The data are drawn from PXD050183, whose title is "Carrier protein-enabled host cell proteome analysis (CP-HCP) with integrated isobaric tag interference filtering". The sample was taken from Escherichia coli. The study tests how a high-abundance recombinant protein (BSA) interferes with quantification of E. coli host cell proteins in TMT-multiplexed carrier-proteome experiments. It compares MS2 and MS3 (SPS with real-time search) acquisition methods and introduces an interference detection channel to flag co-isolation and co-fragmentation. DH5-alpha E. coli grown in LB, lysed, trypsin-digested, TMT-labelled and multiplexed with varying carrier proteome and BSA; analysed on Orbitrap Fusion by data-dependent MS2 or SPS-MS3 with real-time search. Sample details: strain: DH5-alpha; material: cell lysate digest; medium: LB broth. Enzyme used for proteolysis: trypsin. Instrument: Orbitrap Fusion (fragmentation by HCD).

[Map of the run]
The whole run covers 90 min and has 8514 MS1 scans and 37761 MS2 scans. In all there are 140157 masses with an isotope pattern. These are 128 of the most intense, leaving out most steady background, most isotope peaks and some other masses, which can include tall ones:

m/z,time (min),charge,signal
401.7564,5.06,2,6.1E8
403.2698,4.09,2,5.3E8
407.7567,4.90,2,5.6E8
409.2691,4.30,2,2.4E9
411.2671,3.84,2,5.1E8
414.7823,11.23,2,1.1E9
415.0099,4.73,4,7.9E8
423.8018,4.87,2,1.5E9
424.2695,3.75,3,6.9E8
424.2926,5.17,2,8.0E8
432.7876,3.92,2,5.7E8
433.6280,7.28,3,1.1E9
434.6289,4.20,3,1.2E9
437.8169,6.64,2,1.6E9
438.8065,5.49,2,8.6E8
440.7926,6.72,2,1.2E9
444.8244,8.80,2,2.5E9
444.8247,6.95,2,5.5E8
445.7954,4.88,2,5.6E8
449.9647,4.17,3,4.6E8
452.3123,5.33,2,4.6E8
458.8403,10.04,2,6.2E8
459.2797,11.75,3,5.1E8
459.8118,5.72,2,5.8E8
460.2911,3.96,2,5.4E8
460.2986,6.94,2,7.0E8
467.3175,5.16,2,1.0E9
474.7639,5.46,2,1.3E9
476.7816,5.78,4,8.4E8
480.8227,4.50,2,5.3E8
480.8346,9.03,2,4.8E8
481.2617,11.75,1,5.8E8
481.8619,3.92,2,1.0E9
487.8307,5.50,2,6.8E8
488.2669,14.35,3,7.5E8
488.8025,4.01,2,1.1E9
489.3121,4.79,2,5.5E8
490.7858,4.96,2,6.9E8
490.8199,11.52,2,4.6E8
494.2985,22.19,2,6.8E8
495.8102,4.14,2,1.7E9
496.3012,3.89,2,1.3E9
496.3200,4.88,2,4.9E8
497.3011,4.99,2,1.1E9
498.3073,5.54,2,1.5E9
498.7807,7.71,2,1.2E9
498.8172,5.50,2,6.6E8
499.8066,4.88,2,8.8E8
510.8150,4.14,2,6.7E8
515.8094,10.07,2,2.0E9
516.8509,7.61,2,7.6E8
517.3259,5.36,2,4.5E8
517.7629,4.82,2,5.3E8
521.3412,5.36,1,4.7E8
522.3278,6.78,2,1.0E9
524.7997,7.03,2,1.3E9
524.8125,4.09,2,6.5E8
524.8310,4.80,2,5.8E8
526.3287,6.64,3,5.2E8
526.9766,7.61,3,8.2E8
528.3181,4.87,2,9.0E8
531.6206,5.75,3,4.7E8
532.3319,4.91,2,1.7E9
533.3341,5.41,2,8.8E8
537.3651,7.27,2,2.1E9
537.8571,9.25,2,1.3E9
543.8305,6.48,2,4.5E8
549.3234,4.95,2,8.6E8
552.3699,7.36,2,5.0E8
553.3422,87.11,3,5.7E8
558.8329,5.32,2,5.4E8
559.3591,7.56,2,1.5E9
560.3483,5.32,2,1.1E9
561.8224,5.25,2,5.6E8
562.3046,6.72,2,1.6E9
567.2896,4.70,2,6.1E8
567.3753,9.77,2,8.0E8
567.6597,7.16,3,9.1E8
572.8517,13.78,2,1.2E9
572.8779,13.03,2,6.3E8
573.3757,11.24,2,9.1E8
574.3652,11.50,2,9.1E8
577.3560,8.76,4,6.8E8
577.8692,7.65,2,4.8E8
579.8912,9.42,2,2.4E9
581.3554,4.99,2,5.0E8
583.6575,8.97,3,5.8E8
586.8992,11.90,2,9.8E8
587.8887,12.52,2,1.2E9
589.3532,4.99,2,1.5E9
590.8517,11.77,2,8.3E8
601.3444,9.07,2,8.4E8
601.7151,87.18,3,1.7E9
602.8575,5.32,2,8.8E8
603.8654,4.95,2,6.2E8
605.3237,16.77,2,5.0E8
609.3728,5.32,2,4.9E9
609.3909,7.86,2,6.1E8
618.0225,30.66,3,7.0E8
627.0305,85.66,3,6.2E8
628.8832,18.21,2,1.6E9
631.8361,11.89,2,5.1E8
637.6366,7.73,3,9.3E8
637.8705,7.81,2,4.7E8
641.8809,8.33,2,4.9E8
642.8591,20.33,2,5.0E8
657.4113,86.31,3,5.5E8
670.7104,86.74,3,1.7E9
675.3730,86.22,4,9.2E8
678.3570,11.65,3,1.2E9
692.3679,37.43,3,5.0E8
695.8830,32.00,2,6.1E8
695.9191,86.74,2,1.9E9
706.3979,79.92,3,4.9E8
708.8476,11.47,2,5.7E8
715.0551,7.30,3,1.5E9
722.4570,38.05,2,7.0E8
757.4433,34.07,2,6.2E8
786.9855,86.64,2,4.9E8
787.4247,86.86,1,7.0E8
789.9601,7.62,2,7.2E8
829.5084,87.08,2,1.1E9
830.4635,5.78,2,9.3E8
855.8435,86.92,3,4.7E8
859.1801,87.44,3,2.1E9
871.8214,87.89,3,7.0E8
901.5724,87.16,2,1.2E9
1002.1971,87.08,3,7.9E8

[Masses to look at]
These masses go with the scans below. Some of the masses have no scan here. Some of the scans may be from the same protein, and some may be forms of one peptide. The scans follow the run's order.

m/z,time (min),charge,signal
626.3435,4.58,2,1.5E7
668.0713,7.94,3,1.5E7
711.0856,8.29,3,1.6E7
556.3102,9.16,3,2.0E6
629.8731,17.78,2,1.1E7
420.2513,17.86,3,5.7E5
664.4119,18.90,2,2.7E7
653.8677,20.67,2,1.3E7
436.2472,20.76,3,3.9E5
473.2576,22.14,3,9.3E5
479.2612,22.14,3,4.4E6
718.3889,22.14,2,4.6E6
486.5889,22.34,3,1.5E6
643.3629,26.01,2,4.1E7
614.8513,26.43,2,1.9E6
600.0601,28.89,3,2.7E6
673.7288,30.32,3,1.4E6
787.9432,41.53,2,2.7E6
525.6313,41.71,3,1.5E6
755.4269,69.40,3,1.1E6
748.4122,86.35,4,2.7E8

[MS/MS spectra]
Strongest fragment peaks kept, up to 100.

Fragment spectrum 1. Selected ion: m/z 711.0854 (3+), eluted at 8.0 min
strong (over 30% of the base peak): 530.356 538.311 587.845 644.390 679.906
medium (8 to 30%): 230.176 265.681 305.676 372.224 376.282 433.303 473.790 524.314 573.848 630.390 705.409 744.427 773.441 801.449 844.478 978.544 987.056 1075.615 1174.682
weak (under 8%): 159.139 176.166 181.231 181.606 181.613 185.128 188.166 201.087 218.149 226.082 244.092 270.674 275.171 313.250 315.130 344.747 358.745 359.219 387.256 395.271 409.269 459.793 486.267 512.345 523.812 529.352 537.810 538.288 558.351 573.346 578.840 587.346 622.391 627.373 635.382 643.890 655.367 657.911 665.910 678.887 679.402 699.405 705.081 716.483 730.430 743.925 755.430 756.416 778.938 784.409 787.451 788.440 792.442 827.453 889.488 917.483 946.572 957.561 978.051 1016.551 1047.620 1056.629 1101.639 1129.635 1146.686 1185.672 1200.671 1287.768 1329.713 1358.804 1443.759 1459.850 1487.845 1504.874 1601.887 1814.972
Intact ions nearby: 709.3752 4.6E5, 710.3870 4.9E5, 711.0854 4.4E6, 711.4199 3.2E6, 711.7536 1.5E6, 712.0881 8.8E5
Top hit: (+229.16)-EK(+229.16)TEEVIAENPGK(+229.16) - near certain, 99%
Source protein: 6-phosphogluconate dehydrogenase, decarboxylating (gnd, P00350)
What each peak is: int IA (185.128); int AE (201.087); y3(2+) (265.681); b2(2+) (358.745); b1 (359.219); y1 (376.282); b3(2+) (409.269); y2 (433.303); b4(2+) (473.790); y3-H2O (512.345); y3 (530.356); b5(2+) (538.311); b6-H2O(2+) (578.840); b6(2+) (587.845); y4-NH3 (627.373); b7-H2O(2+) (635.382); y4 (644.390); b8(2+) (679.906); prec-H2O(3+) (705.081); prec-NH3(3+) (705.409); b2 (716.483); b9(2+) (744.427); y5-H2O (755.430); y5-NH3 (756.416); y5 (773.441); b10-H2O(2+) (792.442); b10(2+) (801.449); y6-NH3 (827.453); y6 (844.478); b4 (946.572); y7 (957.561); a5 (1047.620); y8 (1056.629); b5 (1075.615); a6 (1146.686); b6 (1174.682); y9 (1185.672); b7 (1287.768); b8 (1358.804); a9 (1459.850); b9 (1487.845); b10 (1601.887)

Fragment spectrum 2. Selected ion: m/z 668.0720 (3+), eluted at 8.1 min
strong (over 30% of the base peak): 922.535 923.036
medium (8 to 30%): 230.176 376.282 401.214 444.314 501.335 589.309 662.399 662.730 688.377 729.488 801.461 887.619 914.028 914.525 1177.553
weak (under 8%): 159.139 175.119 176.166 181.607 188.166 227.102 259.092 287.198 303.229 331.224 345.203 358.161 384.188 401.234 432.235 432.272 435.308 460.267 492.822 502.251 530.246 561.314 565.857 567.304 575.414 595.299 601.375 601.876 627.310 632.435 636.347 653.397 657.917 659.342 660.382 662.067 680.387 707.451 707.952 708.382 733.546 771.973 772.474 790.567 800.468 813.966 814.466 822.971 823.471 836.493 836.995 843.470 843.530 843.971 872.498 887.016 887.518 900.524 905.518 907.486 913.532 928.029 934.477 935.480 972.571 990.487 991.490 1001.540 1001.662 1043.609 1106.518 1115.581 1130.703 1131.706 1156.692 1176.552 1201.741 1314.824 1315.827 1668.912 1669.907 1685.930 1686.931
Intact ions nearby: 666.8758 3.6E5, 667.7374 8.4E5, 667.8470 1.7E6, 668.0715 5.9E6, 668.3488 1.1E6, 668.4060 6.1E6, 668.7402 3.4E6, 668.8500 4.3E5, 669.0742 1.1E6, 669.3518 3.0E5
Top hit: (+229.16)-TEEVIAENPGK(+229.16)K(+229.16) - near certain, 99%
Source protein: 6-phosphogluconate dehydrogenase, decarboxylating (gnd, P00350)
What each peak is: a1 (303.229); b1 (331.224); y1 (376.282); a2 (432.272); y4(2+) (444.314); b2 (460.267); y5-NH3(2+) (492.822); y5(2+) (501.335); a3 (561.314); y6(2+) (565.857); b3 (589.309); y7(2+) (601.375); y7(2+) isotope (601.876); y8(2+) (657.917); a4 (660.382); prec-H2O(3+) (662.067); prec-NH3(3+) (662.399); prec-NH3(3+) isotope (662.730); b4 (688.377); y9(2+) (707.451); y9(2+) isotope (707.952); y2 (733.546); y10(2+) (771.973); y3 (790.567); b5 (801.461); b11(2+) (813.966); b11(2+) isotope (814.466); y11(2+) (836.493); b6 (872.498); y4 (887.619); b7 (1001.540); y5 (1001.662); b8 (1115.581); y6 (1130.703); y6 isotope (1131.706); y7 (1201.741); y8 (1314.824); y8 isotope (1315.827)

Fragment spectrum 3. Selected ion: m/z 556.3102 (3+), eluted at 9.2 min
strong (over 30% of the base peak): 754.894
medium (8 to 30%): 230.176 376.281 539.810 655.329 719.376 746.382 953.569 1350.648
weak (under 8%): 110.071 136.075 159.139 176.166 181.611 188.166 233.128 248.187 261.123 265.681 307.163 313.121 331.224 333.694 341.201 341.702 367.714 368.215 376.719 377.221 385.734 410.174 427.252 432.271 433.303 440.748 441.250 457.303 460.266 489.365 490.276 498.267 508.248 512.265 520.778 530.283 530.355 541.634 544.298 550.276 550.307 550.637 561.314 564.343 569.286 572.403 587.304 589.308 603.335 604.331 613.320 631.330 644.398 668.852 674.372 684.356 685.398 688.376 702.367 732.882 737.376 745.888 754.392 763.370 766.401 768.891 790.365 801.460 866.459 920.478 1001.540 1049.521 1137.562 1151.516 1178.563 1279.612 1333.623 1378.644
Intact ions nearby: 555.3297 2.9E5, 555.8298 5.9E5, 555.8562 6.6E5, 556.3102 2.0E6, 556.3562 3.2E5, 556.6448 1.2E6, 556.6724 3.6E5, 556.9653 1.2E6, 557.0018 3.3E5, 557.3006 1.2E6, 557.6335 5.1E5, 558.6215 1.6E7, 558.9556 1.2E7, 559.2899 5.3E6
Relative to scan 2, this peptide measures about 335.29 Da lighter. Recurring here: scan 2's b1, b2, b3, b4, b5 and y1. Moved by the same mass, divided by the ion's charge: scan 2's y7 to 866.459 (y6 here), y8(2+) to 490.276 (y7(2+) here), y9(2+) to 539.810 (y8(2+) here), y10(2+) to 604.331 (y9(2+) here), y11(2+) to 668.852 (y10(2+) here).
Top hit: (+229.16)-TEEVIAENPGK(+229.16) plus a sodium ion in place of a proton (+21.982 Da), site not determined - very likely, 90%
Source protein: 6-phosphogluconate dehydrogenase, decarboxylating (gnd, P00350)
What each peak is: y3(2+) (265.681); b1 (331.224); y1 (376.281); a2 (432.271); y2 (433.303); b2 (460.266); y7(2+) (490.276); y3 (530.355); y8(2+) (539.810); prec-H2O(3+) (550.307); prec-NH3(3+) (550.637); a3 (561.314); b3 (589.308); y9(2+) (604.331); y4 (644.398); y10(2+) (668.852); b4 (688.376); b5 (801.460); y6 (866.459); b8 (1137.562)

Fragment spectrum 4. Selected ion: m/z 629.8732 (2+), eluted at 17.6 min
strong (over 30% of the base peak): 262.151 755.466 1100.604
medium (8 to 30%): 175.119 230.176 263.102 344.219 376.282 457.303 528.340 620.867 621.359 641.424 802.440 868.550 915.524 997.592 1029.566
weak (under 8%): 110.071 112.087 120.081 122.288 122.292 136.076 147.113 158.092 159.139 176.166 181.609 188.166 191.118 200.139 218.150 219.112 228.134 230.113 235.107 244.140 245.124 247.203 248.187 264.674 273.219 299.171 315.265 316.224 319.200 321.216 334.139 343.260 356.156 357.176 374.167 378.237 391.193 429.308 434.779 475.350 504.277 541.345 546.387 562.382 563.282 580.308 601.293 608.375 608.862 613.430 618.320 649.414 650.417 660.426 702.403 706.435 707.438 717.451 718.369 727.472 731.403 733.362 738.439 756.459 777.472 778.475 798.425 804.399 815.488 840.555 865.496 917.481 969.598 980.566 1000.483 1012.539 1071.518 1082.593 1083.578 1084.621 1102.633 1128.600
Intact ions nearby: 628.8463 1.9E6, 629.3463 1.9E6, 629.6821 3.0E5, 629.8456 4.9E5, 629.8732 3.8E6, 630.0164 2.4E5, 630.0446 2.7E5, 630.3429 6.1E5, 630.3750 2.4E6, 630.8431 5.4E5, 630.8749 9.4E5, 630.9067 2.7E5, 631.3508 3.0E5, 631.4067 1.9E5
Top hit: (+229.16)-NLALNIESR - near certain, 99%
Source protein: 6-phosphogluconate dehydrogenase, decarboxylating (gnd, P00350)
What each peak is: imm. R-NH3 (112.087); y1-NH3 (158.092); y1 (175.119); int LN-CO (200.139); int LN (228.134); y2-H2O (244.140); y2-NH3 (245.124); y2 (262.151); int ALN (299.171); int NIE (357.176); y3-NH3 (374.167); y3 (391.193); a2 (429.308); b2 (457.303); y4 (504.277); b3 (528.340); y5-NH3 (601.293); y5 (618.320); prec-H2O(2+) (620.867); prec-NH3(2+) (621.359); b4 (641.424); a5 (727.472); y6 (731.403); b5-NH3 (738.439); b5 (755.466); y7 (802.440); a6 (840.555); b6 (868.550); y8 (915.524); a7 (969.598); b7-NH3 (980.566); b7 (997.592); b8 (1084.621)

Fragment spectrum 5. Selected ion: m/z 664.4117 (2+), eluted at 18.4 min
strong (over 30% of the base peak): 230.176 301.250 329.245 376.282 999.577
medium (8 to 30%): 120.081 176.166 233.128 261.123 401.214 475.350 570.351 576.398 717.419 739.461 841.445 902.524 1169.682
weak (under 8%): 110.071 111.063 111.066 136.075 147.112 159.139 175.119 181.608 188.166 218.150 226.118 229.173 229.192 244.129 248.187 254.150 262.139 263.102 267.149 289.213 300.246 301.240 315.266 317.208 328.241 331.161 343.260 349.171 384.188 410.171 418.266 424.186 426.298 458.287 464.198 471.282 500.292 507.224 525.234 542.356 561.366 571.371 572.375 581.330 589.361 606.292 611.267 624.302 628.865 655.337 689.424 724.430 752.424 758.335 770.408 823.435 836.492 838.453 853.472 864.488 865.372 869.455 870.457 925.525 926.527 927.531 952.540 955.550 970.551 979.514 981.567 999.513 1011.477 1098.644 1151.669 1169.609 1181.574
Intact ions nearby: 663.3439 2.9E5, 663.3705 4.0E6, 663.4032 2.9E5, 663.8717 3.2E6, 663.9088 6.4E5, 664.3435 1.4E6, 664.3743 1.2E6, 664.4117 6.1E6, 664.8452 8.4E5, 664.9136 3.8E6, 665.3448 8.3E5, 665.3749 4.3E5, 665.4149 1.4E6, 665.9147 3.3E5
Top hit: (+229.16)-VPYYTVK(+229.16) - near certain, 99%
Source protein: 6-phosphogluconate dehydrogenase, decarboxylating (gnd, P00350)
What each peak is: imm. Y (136.075); a1 (301.250); b1 (329.245); y1 (376.282); b2 (426.298); y2 (475.350); y6(2+) (500.292); a3 (561.366); y3 (576.398); b3 (589.361); a4 (724.430); y4 (739.461); b4 (752.424); b5 (853.472); y5 (902.524); b6 (952.540); y6-H2O (981.567); y6 (999.577)

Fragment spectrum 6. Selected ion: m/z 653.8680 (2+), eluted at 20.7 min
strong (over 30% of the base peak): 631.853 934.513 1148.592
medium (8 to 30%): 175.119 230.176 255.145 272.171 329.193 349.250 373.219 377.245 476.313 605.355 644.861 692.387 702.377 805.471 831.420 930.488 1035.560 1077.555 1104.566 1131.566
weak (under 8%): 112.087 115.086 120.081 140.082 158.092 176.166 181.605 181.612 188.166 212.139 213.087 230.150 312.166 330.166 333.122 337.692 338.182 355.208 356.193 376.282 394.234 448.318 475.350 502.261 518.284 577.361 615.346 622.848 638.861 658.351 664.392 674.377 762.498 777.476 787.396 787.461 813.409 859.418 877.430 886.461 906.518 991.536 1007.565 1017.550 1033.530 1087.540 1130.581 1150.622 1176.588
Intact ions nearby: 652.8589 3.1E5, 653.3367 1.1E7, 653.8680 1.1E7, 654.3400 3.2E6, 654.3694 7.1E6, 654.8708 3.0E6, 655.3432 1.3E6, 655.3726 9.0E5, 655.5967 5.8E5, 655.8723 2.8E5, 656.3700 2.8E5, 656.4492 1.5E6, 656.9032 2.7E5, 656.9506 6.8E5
Top hit: (+229.16)-FVESLETPR - near certain, 99%
Source protein: 6-phosphogluconate dehydrogenase, decarboxylating (gnd, P00350)
What each peak is: imm. R-NH3 (112.087); imm. F (120.081); y1-NH3 (158.092); y1 (175.119); y2-NH3 (255.145); y2 (272.171); int ESL (330.166); y3-H2O (355.208); y3-NH3 (356.193); y3 (373.219); b1 (377.245); a2 (448.318); b2 (476.313); y4 (502.261); a3 (577.361); b3 (605.355); y5 (615.346); prec-H2O(2+) (644.861); b4-H2O (674.377); b4 (692.387); y6 (702.377); a5 (777.476); b5-H2O (787.461); b5 (805.471); y7-H2O (813.409); y7 (831.420); a6 (906.518); y8 (930.488); b6 (934.513); a7 (1007.565); b7-H2O (1017.550); b7 (1035.560)

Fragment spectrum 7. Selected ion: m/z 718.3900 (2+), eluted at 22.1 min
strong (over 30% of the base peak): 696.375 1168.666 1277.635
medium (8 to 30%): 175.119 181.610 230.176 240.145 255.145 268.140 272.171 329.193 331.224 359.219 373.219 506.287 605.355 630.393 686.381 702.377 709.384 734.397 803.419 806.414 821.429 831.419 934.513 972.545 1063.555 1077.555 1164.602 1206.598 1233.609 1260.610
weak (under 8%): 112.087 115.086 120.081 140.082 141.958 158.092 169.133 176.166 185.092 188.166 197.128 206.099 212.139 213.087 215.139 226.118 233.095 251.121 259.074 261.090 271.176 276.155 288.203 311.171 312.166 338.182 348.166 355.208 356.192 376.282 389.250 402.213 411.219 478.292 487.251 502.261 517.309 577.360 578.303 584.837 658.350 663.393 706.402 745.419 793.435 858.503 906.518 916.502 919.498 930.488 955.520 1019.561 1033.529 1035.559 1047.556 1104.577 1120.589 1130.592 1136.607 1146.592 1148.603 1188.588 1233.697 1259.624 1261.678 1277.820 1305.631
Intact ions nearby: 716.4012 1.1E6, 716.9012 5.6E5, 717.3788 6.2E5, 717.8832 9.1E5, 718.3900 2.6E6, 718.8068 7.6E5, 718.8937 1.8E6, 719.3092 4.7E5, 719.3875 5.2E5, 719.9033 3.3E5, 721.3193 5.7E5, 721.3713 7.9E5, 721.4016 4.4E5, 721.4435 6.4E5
Against scan 6, the neutral mass is about 129.04 Da heavier. Recurring here: that scan's y1, y2, y3, y4, y6, y7 and y8. Shifted by that mass: scan 6's b1 to 506.287 (b2 here), b2 to 605.355 (b3 here), b3 to 734.397 (b4 here), b4 to 821.429 (b5 here), b5 to 934.513 (b6 here).
Top hit: (+229.16)-EFVESLETPR - near certain, 99%
Source protein: 6-phosphogluconate dehydrogenase, decarboxylating (gnd, P00350)
What each peak is: imm. R-NH3 (112.087); imm. F (120.081); y1-NH3 (158.092); y1 (175.119); y2-NH3 (255.145); y2 (272.171); a1 (331.224); y3-H2O (355.208); y3-NH3 (356.192); b1 (359.219); y3 (373.219); a2 (478.292); y4 (502.261); b2 (506.287); a3 (577.360); b3 (605.355); y6 (702.377); a4 (706.402); prec-H2O(2+) (709.384); b4 (734.397); a5 (793.435); b5-H2O (803.419); b5 (821.429); y7 (831.419); a6 (906.518); b6-H2O (916.502); y8 (930.488); b6 (934.513); a7 (1035.559); b7 (1063.555); y9 (1077.555); a8 (1136.607); b8-H2O (1146.592); b8 (1164.602)

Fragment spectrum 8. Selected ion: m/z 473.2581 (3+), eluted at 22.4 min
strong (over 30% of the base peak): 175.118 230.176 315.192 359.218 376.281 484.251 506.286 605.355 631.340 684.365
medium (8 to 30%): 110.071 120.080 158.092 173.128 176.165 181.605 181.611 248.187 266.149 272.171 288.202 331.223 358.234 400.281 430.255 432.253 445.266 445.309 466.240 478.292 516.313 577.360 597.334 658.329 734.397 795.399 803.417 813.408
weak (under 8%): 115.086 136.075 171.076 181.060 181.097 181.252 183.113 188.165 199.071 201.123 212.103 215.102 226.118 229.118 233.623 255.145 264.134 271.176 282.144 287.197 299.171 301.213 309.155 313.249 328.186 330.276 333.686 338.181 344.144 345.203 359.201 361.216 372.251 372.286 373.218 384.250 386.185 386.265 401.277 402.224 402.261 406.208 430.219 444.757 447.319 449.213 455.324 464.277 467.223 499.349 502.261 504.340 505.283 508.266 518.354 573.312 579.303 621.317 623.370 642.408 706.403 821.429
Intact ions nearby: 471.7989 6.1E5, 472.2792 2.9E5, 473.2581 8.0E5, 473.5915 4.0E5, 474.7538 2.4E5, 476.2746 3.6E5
Top hit: (+229.16)-EFVESLE(-18.01)TPR - toss-up, 50%; or (+229.16)-EFVESLET(-18.01)PR - toss-up, 40%
The site of the modification is ambiguous.
Source protein: 6-phosphogluconate dehydrogenase, decarboxylating (gnd, P00350)
What each peak is, taking the likeliest candidate: imm. F (120.080); y1-NH3 (158.092); int SL-CO (173.128); y1 (175.118); int SL-H2O (183.113); int SL (201.123); int VE (229.118); y4-H2O(2+) (233.623); y2-NH3 (255.145); y2 (272.171); y5(2+) (299.171); y3 (373.218); y4-H2O (466.240); y4-NH3 (467.223); y4 (484.251); y5 (597.334); b3 (605.355); y6 (684.365); b4 (734.397); y7-H2O (795.399); b5-H2O (803.417); y7 (813.408); b5 (821.429)

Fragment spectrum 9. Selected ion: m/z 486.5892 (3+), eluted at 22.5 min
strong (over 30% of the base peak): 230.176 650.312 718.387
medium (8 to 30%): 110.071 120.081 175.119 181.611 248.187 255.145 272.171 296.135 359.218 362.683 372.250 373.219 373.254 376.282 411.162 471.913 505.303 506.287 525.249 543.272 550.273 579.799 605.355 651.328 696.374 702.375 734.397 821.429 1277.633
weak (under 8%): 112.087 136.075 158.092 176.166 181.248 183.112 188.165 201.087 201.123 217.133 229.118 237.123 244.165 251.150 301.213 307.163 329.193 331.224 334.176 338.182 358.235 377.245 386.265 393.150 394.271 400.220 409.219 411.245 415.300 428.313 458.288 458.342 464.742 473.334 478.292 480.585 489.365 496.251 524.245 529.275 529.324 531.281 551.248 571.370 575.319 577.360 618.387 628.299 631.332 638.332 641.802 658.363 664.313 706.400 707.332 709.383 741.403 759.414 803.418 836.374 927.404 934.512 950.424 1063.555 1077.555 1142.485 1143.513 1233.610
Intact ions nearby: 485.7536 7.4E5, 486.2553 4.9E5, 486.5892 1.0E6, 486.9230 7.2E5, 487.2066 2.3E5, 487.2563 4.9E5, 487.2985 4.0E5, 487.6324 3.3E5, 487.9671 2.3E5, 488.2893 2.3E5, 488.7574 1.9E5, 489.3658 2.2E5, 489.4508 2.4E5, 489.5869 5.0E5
Relative to scan 7, this peptide measures about 21.98 Da heavier. Recurring here: scan 7's b2, b3, b4, b5, b6, y1, y2 and y3. Shifted by that mass: that scan's y4 to 524.245.
Top hit: (+229.16)-EFVESLETPR, carrying a sodium ion in place of a proton (+21.982 Da) at an undetermined site - very likely, 90%
Source protein: 6-phosphogluconate dehydrogenase, decarboxylating (gnd, P00350)
What each peak is: imm. R-NH3 (112.087); imm. F (120.081); y1-NH3 (158.092); y1 (175.119); y2-NH3 (255.145); y2 (272.171); a1 (331.224); b1 (359.218); y6(2+) (362.683); y3 (373.219); a2 (478.292); prec-H2O(3+) (480.585); b2 (506.287); y4 (524.245); y9(2+) (550.273); a3 (577.360); b3 (605.355); a4 (706.400); y6-NH3 (707.332); b4 (734.397); b5-H2O (803.418); b5 (821.429); y7-NH3 (836.374); b6 (934.512)

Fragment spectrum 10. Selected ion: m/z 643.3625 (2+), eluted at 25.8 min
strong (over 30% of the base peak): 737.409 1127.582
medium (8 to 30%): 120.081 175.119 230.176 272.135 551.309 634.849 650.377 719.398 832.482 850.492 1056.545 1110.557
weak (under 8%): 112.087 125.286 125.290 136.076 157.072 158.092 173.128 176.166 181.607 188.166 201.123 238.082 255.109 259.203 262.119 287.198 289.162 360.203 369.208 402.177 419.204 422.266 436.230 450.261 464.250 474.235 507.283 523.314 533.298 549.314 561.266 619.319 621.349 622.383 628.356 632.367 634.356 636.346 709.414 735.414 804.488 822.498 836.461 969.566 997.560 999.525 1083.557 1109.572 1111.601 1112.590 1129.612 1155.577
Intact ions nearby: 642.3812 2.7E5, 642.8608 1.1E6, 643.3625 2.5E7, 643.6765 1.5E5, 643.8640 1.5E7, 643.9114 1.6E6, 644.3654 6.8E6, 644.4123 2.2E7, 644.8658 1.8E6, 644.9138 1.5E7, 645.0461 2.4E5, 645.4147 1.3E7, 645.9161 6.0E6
Top hit: (+229.16)-GYTVSIFNR - near certain, 99%
Source protein: 6-phosphogluconate dehydrogenase, decarboxylating (gnd, P00350)
What each peak is: imm. R-NH3 (112.087); imm. F (120.081); imm. Y (136.076); y1-NH3 (158.092); int TV-CO (173.128); y1 (175.119); int TV (201.123); int FN (262.119); y2-NH3 (272.135); y2 (289.162); y3-NH3 (419.204); y3 (436.230); y4 (549.314); y5-NH3 (619.319); b4-H2O (632.367); prec-H2O(2+) (634.356); prec-NH3(2+) (634.849); y5 (636.346); b4 (650.377); b5-H2O (719.398); y6 (735.414); b5 (737.409); a6 (822.498); b6-H2O (832.482); y7 (836.461); b6 (850.492); a7 (969.566); b7 (997.560); y8 (999.525); b8 (1111.601)

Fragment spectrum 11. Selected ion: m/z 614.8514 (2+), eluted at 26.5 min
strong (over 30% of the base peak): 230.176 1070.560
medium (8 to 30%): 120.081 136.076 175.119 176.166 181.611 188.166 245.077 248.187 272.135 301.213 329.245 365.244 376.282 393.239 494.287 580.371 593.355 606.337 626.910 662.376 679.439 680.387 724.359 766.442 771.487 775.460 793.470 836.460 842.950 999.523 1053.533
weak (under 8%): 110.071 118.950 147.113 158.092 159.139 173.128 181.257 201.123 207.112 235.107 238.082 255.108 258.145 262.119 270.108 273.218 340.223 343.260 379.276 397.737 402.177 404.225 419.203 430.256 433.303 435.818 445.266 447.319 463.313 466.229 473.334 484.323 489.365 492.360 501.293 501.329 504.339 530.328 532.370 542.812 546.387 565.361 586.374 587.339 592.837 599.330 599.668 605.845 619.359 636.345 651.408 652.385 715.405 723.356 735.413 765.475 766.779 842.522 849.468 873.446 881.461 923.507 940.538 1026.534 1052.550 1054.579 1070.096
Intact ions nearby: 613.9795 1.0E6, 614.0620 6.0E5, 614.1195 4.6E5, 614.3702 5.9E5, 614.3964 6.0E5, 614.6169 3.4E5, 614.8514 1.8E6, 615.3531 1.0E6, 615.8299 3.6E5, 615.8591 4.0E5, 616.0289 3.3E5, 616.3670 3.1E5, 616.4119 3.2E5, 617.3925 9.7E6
Compared with scan 10, the neutral mass is about 57.02 Da lighter. The peaks in common include scan 10's y1, y5, y6 and y7. Moved by the same mass: scan 10's b4 to 593.355 (b3 here), b5 to 680.387 (b4 here), b6 to 793.470 (b5 here), b7 to 940.538 (b6 here), b8 to 1054.579 (b7 here).
Top hit: (+229.16)-YTVSIFNR - near certain, 99%
Source protein: 6-phosphogluconate dehydrogenase, decarboxylating (gnd, P00350)
What each peak is: imm. F (120.081); imm. Y (136.076); y1-NH3 (158.092); y1 (175.119); y2-NH3 (272.135); a1 (365.244); b1 (393.239); y3-NH3 (419.203); b2 (494.287); a3 (565.361); b3 (593.355); prec-H2O(2+) (605.845); prec-NH3(2+) (606.337); y5 (636.345); a4 (652.385); b4-H2O (662.376); b4 (680.387); y6 (735.413); a5 (765.475); b5-H2O (775.460); b5 (793.470); y7 (836.460); b6 (940.538); b7 (1054.579)

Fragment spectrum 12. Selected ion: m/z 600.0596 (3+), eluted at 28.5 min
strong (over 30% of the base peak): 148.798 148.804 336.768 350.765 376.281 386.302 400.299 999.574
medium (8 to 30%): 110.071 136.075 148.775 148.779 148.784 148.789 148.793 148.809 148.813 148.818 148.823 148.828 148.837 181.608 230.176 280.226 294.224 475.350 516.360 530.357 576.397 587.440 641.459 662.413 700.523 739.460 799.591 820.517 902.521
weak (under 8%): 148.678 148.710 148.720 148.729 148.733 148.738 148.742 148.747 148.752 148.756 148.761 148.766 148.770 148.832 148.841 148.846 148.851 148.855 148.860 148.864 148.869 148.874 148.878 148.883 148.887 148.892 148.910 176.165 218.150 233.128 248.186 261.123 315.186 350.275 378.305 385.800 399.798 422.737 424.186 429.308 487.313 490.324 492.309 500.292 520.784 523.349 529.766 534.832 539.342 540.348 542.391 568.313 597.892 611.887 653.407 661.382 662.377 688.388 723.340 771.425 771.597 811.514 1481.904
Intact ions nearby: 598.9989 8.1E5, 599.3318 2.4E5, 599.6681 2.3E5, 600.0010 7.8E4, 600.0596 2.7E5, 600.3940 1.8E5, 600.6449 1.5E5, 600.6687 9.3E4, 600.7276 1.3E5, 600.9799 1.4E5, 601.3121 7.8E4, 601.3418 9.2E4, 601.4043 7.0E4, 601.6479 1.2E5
Compared with scan 5, the neutral mass is about 470.35 Da heavier. The peaks in common include that scan's y1, y2, y3, y4, y5, y6 and y6(2+). Moved by the same mass: scan 5's b1 to 799.591 (b3 here).
Top hit: (+229.16)-K(+229.16)LVPYYTVK(+229.16) - near certain, 99%
Source protein: 6-phosphogluconate dehydrogenase, decarboxylating (gnd, P00350)
What each peak is: imm. Y (136.075); b1(2+) (294.224); b2(2+) (350.765); y1 (376.281); b3(2+) (400.299); y2 (475.350); y6(2+) (500.292); b5(2+) (530.357); y3 (576.397); b1 (587.440); b6(2+) (611.887); b7-H2O(2+) (653.407); b7(2+) (662.413); b2 (700.523); y4 (739.460); a3 (771.597); b3 (799.591); y5 (902.521); y6 (999.574)

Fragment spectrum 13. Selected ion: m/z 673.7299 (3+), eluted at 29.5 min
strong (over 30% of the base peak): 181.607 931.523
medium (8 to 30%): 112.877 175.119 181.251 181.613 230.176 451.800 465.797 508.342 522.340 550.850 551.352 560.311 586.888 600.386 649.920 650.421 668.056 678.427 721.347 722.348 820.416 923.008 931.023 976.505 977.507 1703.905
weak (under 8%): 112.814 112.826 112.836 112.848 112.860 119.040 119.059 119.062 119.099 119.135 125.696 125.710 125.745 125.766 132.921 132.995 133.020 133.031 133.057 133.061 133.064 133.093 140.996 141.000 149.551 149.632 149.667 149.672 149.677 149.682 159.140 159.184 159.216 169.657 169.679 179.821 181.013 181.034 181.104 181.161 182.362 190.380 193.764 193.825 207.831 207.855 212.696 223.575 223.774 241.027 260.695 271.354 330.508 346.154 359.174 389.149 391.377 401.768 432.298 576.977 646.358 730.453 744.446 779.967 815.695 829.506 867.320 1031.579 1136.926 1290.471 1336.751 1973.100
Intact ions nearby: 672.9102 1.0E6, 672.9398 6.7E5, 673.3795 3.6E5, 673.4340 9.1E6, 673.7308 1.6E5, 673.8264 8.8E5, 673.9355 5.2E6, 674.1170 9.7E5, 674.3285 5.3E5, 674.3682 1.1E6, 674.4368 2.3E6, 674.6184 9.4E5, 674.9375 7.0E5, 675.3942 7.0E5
Top hit: (+229.16)-SK(+229.16)QQIGVVGMAVMGR - near certain, 99%
Source protein: 6-phosphogluconate dehydrogenase, decarboxylating (gnd, P00350)
What each peak is: y1 (175.119); y3-NH3 (346.154); b3(2+) (401.768); b4(2+) (465.797); b5(2+) (522.340); b6(2+) (550.850); b6(2+) isotope (551.352); b7(2+) (600.386); b8(2+) (649.920); b8(2+) isotope (650.421); prec-NH3(3+) (668.056); b9(2+) (678.427); y7 (721.347); y8 (820.416); y10 (976.505); y10 isotope (977.507)

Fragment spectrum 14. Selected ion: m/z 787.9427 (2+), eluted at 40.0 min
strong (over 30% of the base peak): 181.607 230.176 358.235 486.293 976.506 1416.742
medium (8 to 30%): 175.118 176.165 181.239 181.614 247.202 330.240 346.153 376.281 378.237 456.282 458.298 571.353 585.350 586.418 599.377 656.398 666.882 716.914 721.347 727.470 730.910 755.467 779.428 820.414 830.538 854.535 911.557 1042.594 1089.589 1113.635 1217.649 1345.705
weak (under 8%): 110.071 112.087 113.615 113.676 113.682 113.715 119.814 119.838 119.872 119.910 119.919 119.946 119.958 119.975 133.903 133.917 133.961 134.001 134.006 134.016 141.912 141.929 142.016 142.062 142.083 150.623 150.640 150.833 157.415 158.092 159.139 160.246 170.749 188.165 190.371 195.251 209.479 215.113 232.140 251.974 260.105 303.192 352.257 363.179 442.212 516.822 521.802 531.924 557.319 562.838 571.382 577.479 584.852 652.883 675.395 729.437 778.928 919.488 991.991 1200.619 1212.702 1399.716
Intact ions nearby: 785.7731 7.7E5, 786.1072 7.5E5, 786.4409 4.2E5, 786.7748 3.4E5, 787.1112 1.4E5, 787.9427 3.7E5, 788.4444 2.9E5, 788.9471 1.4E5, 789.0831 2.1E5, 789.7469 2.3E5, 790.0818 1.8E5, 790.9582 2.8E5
Compared with scan 13, this peptide measures about 444.30 Da lighter. Recurring here: scan 13's y1, y7, y8 and y10.
Top hit: (+229.16)-QQIGVVGMAVMGR - near certain, 99%
Source protein: 6-phosphogluconate dehydrogenase, decarboxylating (gnd, P00350)
What each peak is: imm. R-NH3 (112.087); y1-NH3 (158.092); y1 (175.118); y2-NH3 (215.113); y2 (232.140); int GMA (260.105); a1 (330.240); y3-NH3 (346.153); b1 (358.235); y3 (363.179); a2 (458.298); b2 (486.293); a3 (571.382); b3 (599.377); b4 (656.398); y7 (721.347); a5 (727.470); b5 (755.467); prec-H2O(2+) (778.928); prec-NH3(2+) (779.428); y8 (820.414); b6 (854.535); b7 (911.557); y9 (919.488); y10 (976.506); b8 (1042.594); y11 (1089.589); b9 (1113.635); y12-NH3 (1200.619); b10 (1212.702); y12 (1217.649)

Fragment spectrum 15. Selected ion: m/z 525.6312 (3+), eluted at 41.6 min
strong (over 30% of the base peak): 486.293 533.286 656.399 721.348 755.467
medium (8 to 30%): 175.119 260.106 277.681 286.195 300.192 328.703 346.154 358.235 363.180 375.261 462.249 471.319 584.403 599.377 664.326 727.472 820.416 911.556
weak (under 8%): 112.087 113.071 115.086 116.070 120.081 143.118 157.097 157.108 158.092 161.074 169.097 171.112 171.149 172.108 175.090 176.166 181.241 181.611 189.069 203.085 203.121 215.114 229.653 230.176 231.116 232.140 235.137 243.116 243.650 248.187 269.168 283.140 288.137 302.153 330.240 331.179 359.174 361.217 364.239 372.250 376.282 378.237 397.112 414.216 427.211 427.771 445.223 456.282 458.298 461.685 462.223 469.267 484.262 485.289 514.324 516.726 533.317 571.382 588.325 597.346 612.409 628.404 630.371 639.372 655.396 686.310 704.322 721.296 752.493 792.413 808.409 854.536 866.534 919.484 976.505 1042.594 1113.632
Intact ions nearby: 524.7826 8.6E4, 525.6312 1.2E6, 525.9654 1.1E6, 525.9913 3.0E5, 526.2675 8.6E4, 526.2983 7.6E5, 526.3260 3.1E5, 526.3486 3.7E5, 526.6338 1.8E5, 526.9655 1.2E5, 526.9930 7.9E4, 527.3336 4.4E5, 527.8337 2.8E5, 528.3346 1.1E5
The same neutral mass as scan 14, in a different charge state, but 2 min later. Recurring here: that scan's b9, y1, y2, y3, y7, y8, y9 and y10.
Top hit: (+229.16)-QQIGVVGMAVMGR - near certain, 99%
Source protein: 6-phosphogluconate dehydrogenase, decarboxylating (gnd, P00350)
What each peak is: imm. R-NH3 (112.087); int IG-CO (143.118); int GV (157.097); y1-H2O (157.108); y1-NH3 (158.092); int GM-CO (161.074); int IG (171.112); int MA-CO (175.090); y1 (175.119); int GM (189.069); int MA (203.085); int VM-CO (203.121); y2-NH3 (215.114); int VM (231.116); y2 (232.140); int GMA (260.106); int VGM (288.137); int MAV (302.153); y3-NH3 (346.154); int VGMA (359.174); y3 (363.180); y4-NH3 (445.223); y4 (462.249); y5 (533.286); a3 (571.382); b4-NH3 (639.372); b4 (656.399); y6 (664.326); y7-NH3 (704.322); y7 (721.348); b5 (755.467); y8 (820.416); b6 (854.536); b7 (911.556); y9 (919.484); y10 (976.505); b8 (1042.594); b9 (1113.632)

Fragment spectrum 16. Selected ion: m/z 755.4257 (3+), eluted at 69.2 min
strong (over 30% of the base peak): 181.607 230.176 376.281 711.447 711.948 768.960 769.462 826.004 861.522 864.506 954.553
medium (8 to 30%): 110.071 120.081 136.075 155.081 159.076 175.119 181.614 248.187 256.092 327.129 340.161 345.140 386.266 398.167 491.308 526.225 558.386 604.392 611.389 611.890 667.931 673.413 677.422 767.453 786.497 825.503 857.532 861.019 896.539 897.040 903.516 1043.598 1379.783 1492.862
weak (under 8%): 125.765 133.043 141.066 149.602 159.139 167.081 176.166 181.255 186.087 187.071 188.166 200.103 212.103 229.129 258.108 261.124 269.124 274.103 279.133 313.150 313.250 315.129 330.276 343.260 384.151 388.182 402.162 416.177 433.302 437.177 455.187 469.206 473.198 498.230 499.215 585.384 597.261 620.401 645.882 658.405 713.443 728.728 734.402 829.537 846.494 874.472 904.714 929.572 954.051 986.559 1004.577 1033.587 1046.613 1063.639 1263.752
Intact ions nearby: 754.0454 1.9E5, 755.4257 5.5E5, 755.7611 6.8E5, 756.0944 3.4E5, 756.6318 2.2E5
Top hit: AGAGTDAAIDSLK(+229.16)PYLDK(+229.16) - near certain, 99%
Source protein: 6-phosphogluconate dehydrogenase, decarboxylating (gnd, P00350)
What each peak is: imm. Y (136.075); int GAG (186.087); b3 (200.103); int GTD-H2O (256.092); int DAA (258.108); int GTD (274.103); b5-H2O (340.161); int AGTD (345.140); y1 (376.281); b6-H2O (455.187); b6 (473.198); y2 (491.308); b7-H2O (526.225); int SLK(+229.16) (558.386); b8-H2O (597.261); y3 (604.392); y6(2+) (611.389); y6(2+) isotope (611.890); y7(2+) (667.931); int DSLK(+229.16) (673.413); y8(2+) (711.447); y8(2+) isotope (711.948); y4 (767.453); y9(2+) (768.960); y9(2+) isotope (769.462); y10(2+) (825.503); y10(2+) isotope (826.004); y5-H2O (846.494); y11(2+) (861.019); y11(2+) isotope (861.522); y5 (864.506); y12(2+) (896.539); y12(2+) isotope (897.040); y13(2+) (954.051); y14(2+) (1004.577)

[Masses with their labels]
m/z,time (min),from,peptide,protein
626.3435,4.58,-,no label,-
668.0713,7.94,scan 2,(+229.16)-TEEVIAENPGK(+229.16)K(+229.16),gnd
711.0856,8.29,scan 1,(+229.16)-EK(+229.16)TEEVIAENPGK(+229.16),gnd
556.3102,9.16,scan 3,"(+229.16)-TEEVIAENPGK(+229.16) and a sodium ion in place of a proton (+21.982 Da), position not fixed by the fragments",gnd
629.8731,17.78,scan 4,(+229.16)-NLALNIESR,gnd
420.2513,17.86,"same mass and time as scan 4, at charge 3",(+229.16)-NLALNIESR,gnd
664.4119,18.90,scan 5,(+229.16)-VPYYTVK(+229.16),gnd
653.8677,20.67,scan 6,(+229.16)-FVESLETPR,gnd
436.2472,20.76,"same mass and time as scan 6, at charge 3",(+229.16)-FVESLETPR,gnd
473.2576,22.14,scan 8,(+229.16)-EFVESLE(-18.01)TPR (site uncertain),gnd
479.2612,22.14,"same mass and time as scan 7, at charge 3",(+229.16)-EFVESLETPR,gnd
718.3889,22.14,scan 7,(+229.16)-EFVESLETPR,gnd
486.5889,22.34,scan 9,(+229.16)-EFVESLETPR with a sodium ion in place of a proton (+21.982 Da); the site is not settled,gnd
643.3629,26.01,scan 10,(+229.16)-GYTVSIFNR,gnd
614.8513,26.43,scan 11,(+229.16)-YTVSIFNR,gnd
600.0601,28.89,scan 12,(+229.16)-K(+229.16)LVPYYTVK(+229.16),gnd
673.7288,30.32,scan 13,(+229.16)-SK(+229.16)QQIGVVGMAVMGR,gnd
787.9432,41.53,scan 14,(+229.16)-QQIGVVGMAVMGR,gnd
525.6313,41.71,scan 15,(+229.16)-QQIGVVGMAVMGR,gnd
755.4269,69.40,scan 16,AGAGTDAAIDSLK(+229.16)PYLDK(+229.16),gnd
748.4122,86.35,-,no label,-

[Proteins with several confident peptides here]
- Scans 1, 2, 3, 4, 5, 6, 7, 8, 9, 10, 11, 12, 13, 14, 15 and 16: 13 peptides of 6-phosphogluconate dehydrogenase, decarboxylating (gnd, P00350). These scans cover residues 2-34, 37-68 and 76-93 of its 468 residues.